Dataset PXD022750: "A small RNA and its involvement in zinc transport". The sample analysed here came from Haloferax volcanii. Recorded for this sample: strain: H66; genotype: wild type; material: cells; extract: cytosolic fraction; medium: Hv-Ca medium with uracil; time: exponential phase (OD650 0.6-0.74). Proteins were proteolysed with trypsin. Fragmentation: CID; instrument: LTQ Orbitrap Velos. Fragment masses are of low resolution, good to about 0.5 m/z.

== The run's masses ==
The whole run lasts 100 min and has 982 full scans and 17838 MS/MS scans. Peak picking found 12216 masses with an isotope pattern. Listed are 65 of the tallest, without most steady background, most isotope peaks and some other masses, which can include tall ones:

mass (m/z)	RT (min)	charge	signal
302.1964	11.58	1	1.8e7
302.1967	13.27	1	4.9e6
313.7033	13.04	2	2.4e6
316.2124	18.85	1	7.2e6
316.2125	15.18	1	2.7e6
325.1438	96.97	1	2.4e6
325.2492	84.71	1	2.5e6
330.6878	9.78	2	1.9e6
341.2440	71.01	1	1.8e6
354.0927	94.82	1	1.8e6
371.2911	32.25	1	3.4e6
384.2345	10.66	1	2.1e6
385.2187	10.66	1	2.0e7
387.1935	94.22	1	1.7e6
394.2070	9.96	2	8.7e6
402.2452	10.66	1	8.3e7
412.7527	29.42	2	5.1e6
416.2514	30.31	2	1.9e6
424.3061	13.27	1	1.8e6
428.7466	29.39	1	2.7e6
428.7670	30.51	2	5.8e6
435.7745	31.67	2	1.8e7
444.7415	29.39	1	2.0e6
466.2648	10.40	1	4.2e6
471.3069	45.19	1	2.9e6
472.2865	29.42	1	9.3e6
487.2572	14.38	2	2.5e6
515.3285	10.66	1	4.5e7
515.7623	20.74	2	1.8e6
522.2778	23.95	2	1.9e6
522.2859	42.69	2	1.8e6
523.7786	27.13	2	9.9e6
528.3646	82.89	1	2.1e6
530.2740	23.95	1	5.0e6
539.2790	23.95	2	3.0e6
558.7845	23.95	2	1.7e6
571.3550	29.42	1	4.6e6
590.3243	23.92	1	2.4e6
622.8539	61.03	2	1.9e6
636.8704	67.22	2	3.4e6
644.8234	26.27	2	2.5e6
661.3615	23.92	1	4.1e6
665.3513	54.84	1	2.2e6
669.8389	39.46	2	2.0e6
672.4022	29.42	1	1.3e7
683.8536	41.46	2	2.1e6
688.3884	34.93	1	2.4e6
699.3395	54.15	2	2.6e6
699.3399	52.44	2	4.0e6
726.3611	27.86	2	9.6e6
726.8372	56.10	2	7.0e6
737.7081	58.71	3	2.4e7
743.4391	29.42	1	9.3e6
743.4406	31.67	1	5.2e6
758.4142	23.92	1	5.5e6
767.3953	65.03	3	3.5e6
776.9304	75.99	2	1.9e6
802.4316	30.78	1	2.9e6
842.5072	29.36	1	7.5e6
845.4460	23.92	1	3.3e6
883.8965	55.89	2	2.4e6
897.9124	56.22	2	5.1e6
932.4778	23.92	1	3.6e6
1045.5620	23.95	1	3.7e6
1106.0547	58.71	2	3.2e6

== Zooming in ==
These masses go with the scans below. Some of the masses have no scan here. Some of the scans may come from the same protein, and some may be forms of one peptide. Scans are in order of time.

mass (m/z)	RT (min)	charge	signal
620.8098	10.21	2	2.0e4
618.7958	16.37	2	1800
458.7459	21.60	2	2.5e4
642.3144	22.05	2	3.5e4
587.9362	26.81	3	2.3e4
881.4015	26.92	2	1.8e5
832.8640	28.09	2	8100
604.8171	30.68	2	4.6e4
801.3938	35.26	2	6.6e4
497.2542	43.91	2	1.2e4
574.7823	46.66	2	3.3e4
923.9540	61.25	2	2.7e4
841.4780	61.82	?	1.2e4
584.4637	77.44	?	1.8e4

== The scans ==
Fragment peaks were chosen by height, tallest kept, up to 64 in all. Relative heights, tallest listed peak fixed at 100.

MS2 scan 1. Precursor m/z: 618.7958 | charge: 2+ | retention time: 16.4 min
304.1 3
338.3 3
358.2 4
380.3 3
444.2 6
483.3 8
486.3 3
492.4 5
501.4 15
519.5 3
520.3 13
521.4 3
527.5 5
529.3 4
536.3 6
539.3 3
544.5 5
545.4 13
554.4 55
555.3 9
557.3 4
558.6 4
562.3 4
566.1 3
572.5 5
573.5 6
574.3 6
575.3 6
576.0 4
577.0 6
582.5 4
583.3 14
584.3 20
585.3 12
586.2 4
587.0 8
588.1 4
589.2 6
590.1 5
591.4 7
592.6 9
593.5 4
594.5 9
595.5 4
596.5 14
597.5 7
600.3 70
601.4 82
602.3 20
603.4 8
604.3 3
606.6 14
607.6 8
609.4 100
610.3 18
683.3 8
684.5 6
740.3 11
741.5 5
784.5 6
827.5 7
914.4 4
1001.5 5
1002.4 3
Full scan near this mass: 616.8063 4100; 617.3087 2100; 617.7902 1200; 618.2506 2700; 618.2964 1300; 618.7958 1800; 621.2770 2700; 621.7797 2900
Fragment ions: 584.3 -> y6, 683.3 -> y7, 784.5 -> y8, 914.4 -> b9-H2O
Candidates: {"YGETTVGSHAGR via the M+2 peak": 0.65}
Source protein: Thymidine kinase (tdk, A0A558GC22), if the peptide is right

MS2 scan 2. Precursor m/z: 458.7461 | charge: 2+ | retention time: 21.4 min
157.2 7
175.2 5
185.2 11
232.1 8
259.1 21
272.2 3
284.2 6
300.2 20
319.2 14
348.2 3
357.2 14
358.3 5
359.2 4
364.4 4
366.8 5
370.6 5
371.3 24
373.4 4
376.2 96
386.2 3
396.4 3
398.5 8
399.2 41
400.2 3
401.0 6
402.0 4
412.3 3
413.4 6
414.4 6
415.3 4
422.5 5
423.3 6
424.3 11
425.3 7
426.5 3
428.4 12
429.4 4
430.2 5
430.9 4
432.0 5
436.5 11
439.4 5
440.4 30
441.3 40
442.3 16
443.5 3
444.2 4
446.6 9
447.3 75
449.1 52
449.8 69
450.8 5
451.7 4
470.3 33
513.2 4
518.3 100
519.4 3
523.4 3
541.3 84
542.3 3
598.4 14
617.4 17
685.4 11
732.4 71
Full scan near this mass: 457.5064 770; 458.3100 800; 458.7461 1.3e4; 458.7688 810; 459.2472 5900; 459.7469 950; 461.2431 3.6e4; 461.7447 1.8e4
Fragment ions: 175.2 -> y1, 232.1 -> y2, 319.2 -> y3, 376.2 -> y4, 447.3 -> y5, 518.3 -> y6, 617.4 -> y7, 732.4 -> y8, 185.2 -> b2, 300.2 -> b3, 399.2 -> b4, 470.3 -> b5, 541.3 -> b6, 598.4 -> b7, 685.4 -> b8, 430.2 -> y5-NH3, 523.4 -> b6-H2O, 272.2 -> a3, 371.3 -> a4, 449.8 -> precursor-H2O^2+, 400.2 -> b4 iso1, 519.4 -> y6 iso1, 542.3 -> b6 iso1
Candidates: {"ALDVAAGSGR": 0.99}
Source protein: Class I SAM-dependent methyltransferase (JK351_16785, A0A8T5D5U9)

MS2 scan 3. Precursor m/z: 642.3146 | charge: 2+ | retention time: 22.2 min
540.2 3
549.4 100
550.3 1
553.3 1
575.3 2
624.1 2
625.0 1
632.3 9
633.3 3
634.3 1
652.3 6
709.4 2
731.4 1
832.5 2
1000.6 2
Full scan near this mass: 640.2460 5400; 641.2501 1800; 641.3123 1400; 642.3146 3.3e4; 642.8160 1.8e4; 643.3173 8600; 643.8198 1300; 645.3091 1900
Fragment ions: 575.3 -> y5, 632.3 -> y6, 1000.6 -> y10, 549.4 -> y11^2+, 553.3 -> b6, 652.3 -> b7, 540.2 -> y11-H2O^2+
Candidates: {"ADPPATVGPSTDR": 0.99}
Source protein: Class I SAM-dependent methyltransferase (JK351_16785, A0A8T5D5U9)

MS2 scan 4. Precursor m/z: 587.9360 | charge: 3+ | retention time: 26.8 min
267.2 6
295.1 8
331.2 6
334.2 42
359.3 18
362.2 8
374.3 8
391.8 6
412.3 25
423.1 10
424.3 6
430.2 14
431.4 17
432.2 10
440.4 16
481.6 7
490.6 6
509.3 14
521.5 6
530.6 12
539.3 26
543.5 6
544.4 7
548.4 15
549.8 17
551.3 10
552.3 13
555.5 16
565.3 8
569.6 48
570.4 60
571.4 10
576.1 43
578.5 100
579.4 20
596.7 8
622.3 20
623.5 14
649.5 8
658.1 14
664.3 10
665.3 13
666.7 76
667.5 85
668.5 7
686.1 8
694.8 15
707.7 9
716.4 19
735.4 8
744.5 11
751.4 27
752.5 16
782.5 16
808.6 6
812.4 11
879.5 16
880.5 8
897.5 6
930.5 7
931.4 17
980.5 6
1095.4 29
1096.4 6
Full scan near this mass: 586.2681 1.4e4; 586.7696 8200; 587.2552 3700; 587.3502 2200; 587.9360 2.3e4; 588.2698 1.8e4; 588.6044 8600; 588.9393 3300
Fragment ions: 374.3 -> y3, 570.4 -> y5, 667.5 -> y6, 334.2 -> y6^2+, 782.5 -> y7, 391.8 -> y7^2+, 897.5 -> y8, 549.8 -> y10^2+, 666.7 -> y12^2+, 716.4 -> y13^2+, 331.2 -> b4, 430.2 -> b5, 664.3 -> b7, 751.4 -> b8, 980.5 -> b10, 490.6 -> b10^2+, 1095.4 -> b11, 548.4 -> b11^2+, 596.7 -> b12^2+, 694.8 -> b14^2+, 744.5 -> b15^2+, 808.6 -> b16^2+, 649.5 -> y6-H2O, 879.5 -> y8-H2O, 440.4 -> y8-H2O^2+, 412.3 -> b5-H2O, 539.3 -> b11-H2O^2+, 735.4 -> b15-H2O^2+, 571.4 -> y5 iso1, 668.5 -> y6 iso1, 752.5 -> b8 iso1, 880.5 -> y8-H2O iso1, 1096.4 -> b11 iso1
Candidates: {"DGGTVSM[Oxidation]SNDDPPVVQK": 0.99}
Source protein: A-type ATP synthase subunit I (FQA18_05205, A0A6C0UN68)

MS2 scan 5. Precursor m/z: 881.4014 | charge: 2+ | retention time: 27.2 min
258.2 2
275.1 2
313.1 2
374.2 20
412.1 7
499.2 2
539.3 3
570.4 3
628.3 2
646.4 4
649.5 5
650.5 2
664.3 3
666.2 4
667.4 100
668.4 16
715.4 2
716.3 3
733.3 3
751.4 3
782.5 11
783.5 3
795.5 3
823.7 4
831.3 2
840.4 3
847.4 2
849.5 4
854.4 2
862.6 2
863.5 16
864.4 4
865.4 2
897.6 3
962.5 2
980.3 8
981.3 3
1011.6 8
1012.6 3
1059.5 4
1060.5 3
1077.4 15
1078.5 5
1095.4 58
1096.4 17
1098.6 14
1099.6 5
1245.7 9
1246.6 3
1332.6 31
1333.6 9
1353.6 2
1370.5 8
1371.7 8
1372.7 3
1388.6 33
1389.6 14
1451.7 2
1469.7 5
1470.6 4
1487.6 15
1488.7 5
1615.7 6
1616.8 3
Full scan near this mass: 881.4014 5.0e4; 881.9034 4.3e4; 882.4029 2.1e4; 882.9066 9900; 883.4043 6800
Same neutral mass as scan 4, in a different charge state and at about the same time. Recurring here: scan 4's b10, b11, y3, y5, y6, y7, y8 and y13^2+.
Fragment ions: 275.1 -> y2, 374.2 -> y3, 570.4 -> y5, 667.4 -> y6, 782.5 -> y7, 897.6 -> y8, 1011.6 -> y9, 1098.6 -> y10, 1245.7 -> y11, 1332.6 -> y12, 716.3 -> y13^2+, 795.5 -> y15^2+, 664.3 -> b7, 751.4 -> b8, 865.4 -> b9, 980.3 -> b10, 1095.4 -> b11, 1388.6 -> b14, 1487.6 -> b15, 1615.7 -> b16, 258.2 -> y2-NH3, 649.5 -> y6-H2O, 313.1 -> b4-H2O, 412.1 -> b5-H2O, 499.2 -> b6-H2O, 646.4 -> b7-H2O, 733.3 -> b8-H2O, 847.4 -> b9-H2O, 1077.4 -> b11-H2O, 1370.5 -> b14-H2O, 1469.7 -> b15-H2O, 668.4 -> y6 iso1, 783.5 -> y7 iso1, 981.3 -> b10 iso1, 1012.6 -> y9 iso1, 1096.4 -> b11 iso1, 1099.6 -> y10 iso1, 1246.6 -> y11 iso1, 1333.6 -> y12 iso1, 1389.6 -> b14 iso1, 1488.7 -> b15 iso1, 1616.8 -> b16 iso1
Candidates: {"DGGTVSM[Oxidation]SNDDPPVVQK": 0.99}
Source protein: A-type ATP synthase subunit I (FQA18_05205, A0A6C0UN68)

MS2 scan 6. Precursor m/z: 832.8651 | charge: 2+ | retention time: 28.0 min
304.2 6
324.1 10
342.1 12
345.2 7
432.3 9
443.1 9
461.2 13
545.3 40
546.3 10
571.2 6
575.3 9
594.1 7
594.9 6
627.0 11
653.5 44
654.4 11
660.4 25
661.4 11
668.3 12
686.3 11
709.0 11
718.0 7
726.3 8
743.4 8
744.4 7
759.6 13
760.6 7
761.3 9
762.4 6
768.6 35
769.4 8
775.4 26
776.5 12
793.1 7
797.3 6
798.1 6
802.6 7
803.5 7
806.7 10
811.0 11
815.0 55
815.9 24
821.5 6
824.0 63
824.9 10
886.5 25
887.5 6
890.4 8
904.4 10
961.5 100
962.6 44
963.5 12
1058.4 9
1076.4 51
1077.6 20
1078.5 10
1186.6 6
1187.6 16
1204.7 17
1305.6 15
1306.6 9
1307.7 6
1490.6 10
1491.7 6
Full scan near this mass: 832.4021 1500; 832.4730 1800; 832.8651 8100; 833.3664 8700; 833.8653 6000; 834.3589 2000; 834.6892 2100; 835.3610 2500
Fragment ions: 304.2 -> y2, 432.3 -> y3, 545.3 -> y4, 660.4 -> y5, 775.4 -> y6, 904.4 -> y7, 961.5 -> y8, 1076.4 -> y9, 1204.7 -> y10, 1305.6 -> y11, 653.5 -> y11^2+, 718.0 -> y12^2+, 768.6 -> y13^2+, 461.2 -> b4, 761.3 -> b7, 890.4 -> b8, 1490.6 -> b13, 886.5 -> y7-H2O, 1186.6 -> y10-H2O, 1187.6 -> y10-NH3, 709.0 -> y12-H2O^2+, 342.1 -> b3-H2O, 443.1 -> b4-H2O, 571.2 -> b5-H2O, 686.3 -> b6-H2O, 824.0 -> precursor-H2O^2+, 546.3 -> y4 iso1, 661.4 -> y5 iso1, 762.4 -> b7 iso1, 776.5 -> y6 iso1, 962.6 -> y8 iso1, 1077.6 -> y9 iso1, 1306.6 -> y11 iso1, 1491.7 -> b13 iso1
Candidates: {"[Acetyl]-STETQDGEDDLKER": 0.99}
Source protein: NifU family protein (FQA18_19100, A0A558FRJ8)

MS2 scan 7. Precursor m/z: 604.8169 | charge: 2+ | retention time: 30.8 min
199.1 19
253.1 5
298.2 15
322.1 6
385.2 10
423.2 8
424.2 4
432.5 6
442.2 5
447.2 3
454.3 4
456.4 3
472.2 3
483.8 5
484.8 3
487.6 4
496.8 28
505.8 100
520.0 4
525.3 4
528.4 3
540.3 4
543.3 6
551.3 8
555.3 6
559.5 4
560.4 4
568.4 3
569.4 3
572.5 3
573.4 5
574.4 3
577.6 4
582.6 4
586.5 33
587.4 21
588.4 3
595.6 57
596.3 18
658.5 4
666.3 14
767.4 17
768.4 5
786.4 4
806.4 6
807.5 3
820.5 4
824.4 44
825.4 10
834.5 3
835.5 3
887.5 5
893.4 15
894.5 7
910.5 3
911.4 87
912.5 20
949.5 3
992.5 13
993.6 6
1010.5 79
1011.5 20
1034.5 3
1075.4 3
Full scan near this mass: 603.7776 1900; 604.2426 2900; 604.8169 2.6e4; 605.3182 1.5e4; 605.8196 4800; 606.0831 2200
Fragment ions: 322.1 -> y2, 423.2 -> y3, 551.3 -> y4, 666.3 -> y5, 767.4 -> y6, 824.4 -> y7, 911.4 -> y8, 1010.5 -> y9, 505.8 -> y9^2+, 555.3 -> y10^2+, 199.1 -> b2, 298.2 -> b3, 385.2 -> b4, 442.2 -> b5, 543.3 -> b6, 786.4 -> b8, 887.5 -> b9, 1034.5 -> b10, 806.4 -> y7-H2O, 893.4 -> y8-H2O, 992.5 -> y9-H2O, 496.8 -> y9-H2O^2+, 525.3 -> b6-H2O, 595.6 -> precursor-H2O^2+, 807.5 -> y7-H2O iso1, 825.4 -> y7 iso1, 894.5 -> y8-H2O iso1, 912.5 -> y8 iso1, 993.6 -> y9-H2O iso1, 1011.5 -> y9 iso1
Candidates: {"VVVSGTDQTFR": 0.99}
Source protein: Thymidine kinase (tdk, A0A558GC22)

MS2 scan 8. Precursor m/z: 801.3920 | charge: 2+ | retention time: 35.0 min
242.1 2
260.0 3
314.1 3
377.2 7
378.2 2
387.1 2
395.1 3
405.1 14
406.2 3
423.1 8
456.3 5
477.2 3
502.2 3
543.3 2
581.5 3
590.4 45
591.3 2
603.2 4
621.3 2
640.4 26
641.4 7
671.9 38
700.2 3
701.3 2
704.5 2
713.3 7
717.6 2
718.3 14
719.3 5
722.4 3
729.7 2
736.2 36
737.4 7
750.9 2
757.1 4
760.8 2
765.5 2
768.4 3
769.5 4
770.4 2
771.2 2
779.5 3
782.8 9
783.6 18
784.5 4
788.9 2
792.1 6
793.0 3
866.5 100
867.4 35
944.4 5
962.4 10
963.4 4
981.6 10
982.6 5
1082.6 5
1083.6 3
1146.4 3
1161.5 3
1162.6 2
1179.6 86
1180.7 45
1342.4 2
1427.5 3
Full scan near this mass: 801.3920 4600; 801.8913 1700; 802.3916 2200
Fragment ions: 456.3 -> y4, 543.3 -> y5, 640.4 -> y6, 769.5 -> y7, 866.5 -> y8, 981.6 -> y9, 1082.6 -> y10, 1179.6 -> y11, 590.4 -> y11^2+, 671.9 -> y12^2+, 722.4 -> y13^2+, 260.0 -> b3, 423.1 -> b4, 621.3 -> b6, 736.2 -> b7, 962.4 -> b9, 1146.4 -> b11, 242.1 -> b3-H2O, 405.1 -> b4-H2O, 502.2 -> b5-H2O, 603.2 -> b6-H2O, 718.3 -> b7-H2O, 944.4 -> b9-H2O, 395.1 -> a4, 641.4 -> y6 iso1, 737.4 -> b7 iso1, 770.4 -> y7 iso1, 867.4 -> y8 iso1, 963.4 -> b9 iso1, 982.6 -> y9 iso1, 1083.6 -> y10 iso1, 1180.7 -> y11 iso1
Candidates: {"TGTYPTDPEPSPALR": 0.99}
Source protein: Class I SAM-dependent methyltransferase (JK351_16785, A0A8T5D5U9)

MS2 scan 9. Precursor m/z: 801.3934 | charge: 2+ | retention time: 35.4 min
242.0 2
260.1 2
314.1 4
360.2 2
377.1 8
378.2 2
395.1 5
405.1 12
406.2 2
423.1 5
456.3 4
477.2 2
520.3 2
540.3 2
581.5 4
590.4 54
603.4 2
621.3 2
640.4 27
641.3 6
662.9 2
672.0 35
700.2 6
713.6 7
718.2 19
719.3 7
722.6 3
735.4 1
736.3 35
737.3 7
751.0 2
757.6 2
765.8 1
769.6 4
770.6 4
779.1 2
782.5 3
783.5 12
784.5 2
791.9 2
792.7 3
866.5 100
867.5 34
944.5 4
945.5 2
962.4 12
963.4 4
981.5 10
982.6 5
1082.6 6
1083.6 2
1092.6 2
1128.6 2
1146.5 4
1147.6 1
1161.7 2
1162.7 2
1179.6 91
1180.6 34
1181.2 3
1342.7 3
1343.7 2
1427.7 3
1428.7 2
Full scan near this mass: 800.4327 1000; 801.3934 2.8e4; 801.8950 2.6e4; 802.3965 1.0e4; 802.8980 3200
Same precursor as scan 8 and at about the same time. Recurring here: that scan's y4, y6, y8, y9, y10, y11, y11^2+ and y12^2+.
Fragment ions: 456.3 -> y4, 640.4 -> y6, 866.5 -> y8, 981.5 -> y9, 1082.6 -> y10, 1179.6 -> y11, 590.4 -> y11^2+, 1342.7 -> y12, 672.0 -> y12^2+, 260.1 -> b3, 423.1 -> b4, 621.3 -> b6, 736.3 -> b7, 962.4 -> b9, 1146.5 -> b11, 1427.7 -> b14, 1161.7 -> y11-H2O, 242.0 -> b3-H2O, 405.1 -> b4-H2O, 603.4 -> b6-H2O, 718.2 -> b7-H2O, 944.5 -> b9-H2O, 395.1 -> a4, 406.2 -> b4-H2O iso1, 641.3 -> y6 iso1, 737.3 -> b7 iso1, 867.5 -> y8 iso1, 945.5 -> b9-H2O iso1, 982.6 -> y9 iso1, 1083.6 -> y10 iso1, 1147.6 -> b11 iso1, 1162.7 -> y11-H2O iso1, 1180.6 -> y11 iso1, 1343.7 -> y12 iso1, 1428.7 -> b14 iso1
Candidates: {"TGTYPTDPEPSPALR": 0.99}
Source protein: Class I SAM-dependent methyltransferase (JK351_16785, A0A8T5D5U9)

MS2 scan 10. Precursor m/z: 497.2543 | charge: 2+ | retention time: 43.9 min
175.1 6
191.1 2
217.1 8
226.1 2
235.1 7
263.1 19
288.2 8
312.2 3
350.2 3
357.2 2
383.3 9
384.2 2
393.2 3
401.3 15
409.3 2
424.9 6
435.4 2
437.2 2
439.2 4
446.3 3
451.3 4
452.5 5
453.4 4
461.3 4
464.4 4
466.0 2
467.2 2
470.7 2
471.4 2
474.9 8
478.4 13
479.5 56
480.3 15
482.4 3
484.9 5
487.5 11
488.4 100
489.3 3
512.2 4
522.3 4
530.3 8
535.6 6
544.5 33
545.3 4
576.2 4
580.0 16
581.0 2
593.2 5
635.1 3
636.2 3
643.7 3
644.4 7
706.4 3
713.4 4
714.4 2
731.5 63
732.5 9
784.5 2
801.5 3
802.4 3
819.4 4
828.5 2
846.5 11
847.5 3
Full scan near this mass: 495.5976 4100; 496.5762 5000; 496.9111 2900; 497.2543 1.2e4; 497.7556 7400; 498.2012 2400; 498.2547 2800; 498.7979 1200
Fragment ions: 175.1 -> y1, 288.2 -> y2, 401.3 -> y3, 530.3 -> y4, 644.4 -> y5, 731.5 -> y6, 846.5 -> y7, 263.1 -> b2, 350.2 -> b3, 593.2 -> b5, 706.4 -> b6, 819.4 -> b7, 383.3 -> y3-H2O, 713.4 -> y6-H2O, 828.5 -> y7-H2O, 576.2 -> b5-NH3, 801.5 -> b7-H2O, 802.4 -> b7-NH3, 235.1 -> a2, 488.4 -> precursor-H2O^2+, 732.5 -> y6 iso1, 847.5 -> y7 iso1
Candidates: {"FDSNELLR": 0.99}
Source protein: Class I SAM-dependent methyltransferase (JK351_16785, A0A8T5D5U9)

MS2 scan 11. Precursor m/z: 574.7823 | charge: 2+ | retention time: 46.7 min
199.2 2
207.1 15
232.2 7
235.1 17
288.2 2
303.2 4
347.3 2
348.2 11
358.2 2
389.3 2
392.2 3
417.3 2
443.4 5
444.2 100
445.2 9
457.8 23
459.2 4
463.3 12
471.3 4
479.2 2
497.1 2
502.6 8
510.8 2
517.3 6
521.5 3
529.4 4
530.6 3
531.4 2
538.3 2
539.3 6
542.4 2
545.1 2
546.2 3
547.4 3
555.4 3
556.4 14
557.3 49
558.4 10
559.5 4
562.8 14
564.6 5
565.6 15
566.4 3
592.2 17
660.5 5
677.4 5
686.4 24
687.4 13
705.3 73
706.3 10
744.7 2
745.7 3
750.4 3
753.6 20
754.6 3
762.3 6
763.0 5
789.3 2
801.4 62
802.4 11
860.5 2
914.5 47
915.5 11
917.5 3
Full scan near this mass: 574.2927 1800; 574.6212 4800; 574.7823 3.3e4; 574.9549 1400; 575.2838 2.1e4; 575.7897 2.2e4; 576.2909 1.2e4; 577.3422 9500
Fragment ions: 232.2 -> y2, 347.3 -> y3, 444.2 -> y4, 557.3 -> y5, 686.4 -> y6, 801.4 -> y7, 914.5 -> y8, 457.8 -> y8^2+, 235.1 -> b2, 348.2 -> b3, 463.3 -> b4, 592.2 -> b5, 705.3 -> b6, 917.5 -> b8, 207.1 -> a2, 677.4 -> a6, 565.6 -> precursor-H2O^2+, 558.4 -> y5 iso1, 706.3 -> b6 iso1, 915.5 -> y8 iso1
Candidates: {"AYLDELPDGR": 0.99}
Source protein: Class I SAM-dependent methyltransferase (JK351_16785, A0A8T5D5U9)

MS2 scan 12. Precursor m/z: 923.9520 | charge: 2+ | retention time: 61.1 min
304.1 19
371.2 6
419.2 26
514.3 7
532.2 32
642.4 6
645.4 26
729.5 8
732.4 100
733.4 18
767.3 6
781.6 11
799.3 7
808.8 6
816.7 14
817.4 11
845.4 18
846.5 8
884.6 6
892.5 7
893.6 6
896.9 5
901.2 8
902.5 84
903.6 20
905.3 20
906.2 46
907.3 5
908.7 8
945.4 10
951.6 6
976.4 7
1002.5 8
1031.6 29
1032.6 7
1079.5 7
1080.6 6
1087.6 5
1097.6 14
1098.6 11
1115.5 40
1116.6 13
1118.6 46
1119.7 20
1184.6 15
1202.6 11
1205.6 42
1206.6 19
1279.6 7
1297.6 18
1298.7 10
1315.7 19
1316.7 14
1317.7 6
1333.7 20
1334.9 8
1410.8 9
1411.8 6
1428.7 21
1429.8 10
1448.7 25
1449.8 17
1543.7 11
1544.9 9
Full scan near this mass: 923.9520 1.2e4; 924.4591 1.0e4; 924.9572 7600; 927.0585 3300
Fragment ions: 304.1 -> y2, 419.2 -> y3, 532.2 -> y4, 645.4 -> y5, 732.4 -> y6, 845.4 -> y7, 902.5 -> y8, 1031.6 -> y9, 1118.6 -> y10, 1205.6 -> y11, 1333.7 -> y12, 1448.7 -> y13, 781.6 -> y14^2+, 817.4 -> y15^2+, 642.4 -> b6, 729.5 -> b7, 945.4 -> b9, 1002.5 -> b10, 1115.5 -> b11, 1202.6 -> b12, 1428.7 -> b14, 1543.7 -> b15, 884.6 -> y8-H2O, 799.3 -> b8-NH3, 1097.6 -> b11-H2O, 1184.6 -> b12-H2O, 1297.6 -> b13-H2O, 1410.8 -> b14-H2O, 371.2 -> a4, 1087.6 -> a11, 1315.7 -> b13 or y12-H2O, 733.4 -> y6 iso1, 846.5 -> y7 iso1, 903.6 -> y8 iso1, 1032.6 -> y9 iso1, 1098.6 -> b11-H2O iso1, 1116.6 -> b11 iso1, 1119.7 -> y10 iso1, 1206.6 -> y11 iso1, 1298.7 -> b13-H2O iso1, 1334.9 -> y12 iso1, 1429.8 -> b14 iso1, 1449.8 -> y13 iso1, 1544.9 -> b15 iso1
Candidates: {"VDALDQSSEGLSIIDER": 0.99}
Source protein: Class I SAM-dependent methyltransferase (JK351_16785, A0A8T5D5U9)

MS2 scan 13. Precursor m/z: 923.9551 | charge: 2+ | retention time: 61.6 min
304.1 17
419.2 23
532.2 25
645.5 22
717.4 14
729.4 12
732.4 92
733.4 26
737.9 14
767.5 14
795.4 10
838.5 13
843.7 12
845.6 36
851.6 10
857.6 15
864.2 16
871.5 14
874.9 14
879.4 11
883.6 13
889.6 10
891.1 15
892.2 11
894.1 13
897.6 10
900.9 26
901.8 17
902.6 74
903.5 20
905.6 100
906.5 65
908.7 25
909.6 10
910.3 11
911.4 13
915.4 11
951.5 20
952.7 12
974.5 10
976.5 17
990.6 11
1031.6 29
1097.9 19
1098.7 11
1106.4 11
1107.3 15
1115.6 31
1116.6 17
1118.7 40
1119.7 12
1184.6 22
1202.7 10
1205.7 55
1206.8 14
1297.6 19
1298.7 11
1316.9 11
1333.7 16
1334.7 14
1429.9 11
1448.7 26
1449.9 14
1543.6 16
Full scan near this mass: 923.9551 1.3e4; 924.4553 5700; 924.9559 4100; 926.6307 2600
The same precursor as scan 12. The peaks in common include scan 12's y6, y7, y8, y9, y10, y11, y12 and y13.
Fragment ions: 304.1 -> y2, 419.2 -> y3, 532.2 -> y4, 645.5 -> y5, 732.4 -> y6, 845.6 -> y7, 902.6 -> y8, 1031.6 -> y9, 1118.7 -> y10, 1205.7 -> y11, 1333.7 -> y12, 1448.7 -> y13, 729.4 -> b7, 1115.6 -> b11, 1202.7 -> b12, 1184.6 -> b12-H2O, 1297.6 -> b13-H2O, 974.5 -> a10, 733.4 -> y6 iso1, 903.5 -> y8 iso1, 1116.6 -> b11 iso1, 1119.7 -> y10 iso1, 1206.8 -> y11 iso1, 1334.7 -> y12 iso1, 1449.9 -> y13 iso1
Candidates: {"VDALDQSSEGLSIIDER": 0.99}
Source protein: Class I SAM-dependent methyltransferase (JK351_16785, A0A8T5D5U9)

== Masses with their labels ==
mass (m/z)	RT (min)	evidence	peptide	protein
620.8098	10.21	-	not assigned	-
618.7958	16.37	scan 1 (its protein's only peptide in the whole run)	YGETTVGSHAGR via the M+2 peak (uncertain)	tdk, if the peptide is right (rests on one peptide)
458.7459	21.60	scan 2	ALDVAAGSGR	Class I SAM-dependent methyltransferase (A0A8T5D5U9)
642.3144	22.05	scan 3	ADPPATVGPSTDR	Class I SAM-dependent methyltransferase (A0A8T5D5U9)
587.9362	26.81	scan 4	DGGTVSM[Oxidation]SNDDPPVVQK	A-type ATP synthase subunit I (A0A6C0UN68)
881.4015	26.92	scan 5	DGGTVSM[Oxidation]SNDDPPVVQK	A-type ATP synthase subunit I (A0A6C0UN68)
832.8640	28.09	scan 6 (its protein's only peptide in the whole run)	[Acetyl]-STETQDGEDDLKER	NifU family protein (A0A558FRJ8) (rests on one peptide)
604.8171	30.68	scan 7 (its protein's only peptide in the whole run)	VVVSGTDQTFR	tdk (rests on one peptide)
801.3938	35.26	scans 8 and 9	TGTYPTDPEPSPALR	Class I SAM-dependent methyltransferase (A0A8T5D5U9)
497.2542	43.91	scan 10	FDSNELLR	Class I SAM-dependent methyltransferase (A0A8T5D5U9)
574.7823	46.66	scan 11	AYLDELPDGR	Class I SAM-dependent methyltransferase (A0A8T5D5U9)
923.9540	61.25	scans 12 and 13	VDALDQSSEGLSIIDER	Class I SAM-dependent methyltransferase (A0A8T5D5U9)
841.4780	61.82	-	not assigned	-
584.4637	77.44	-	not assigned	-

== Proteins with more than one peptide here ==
- Scans 2, 3, 8, 9, 10, 11, 12 and 13: 6 peptides of Class I SAM-dependent methyltransferase (JK351_16785, A0A8T5D5U9). These scans cover residues 9-43, 55-71, 133-145 and 148-155 of its 201 residues.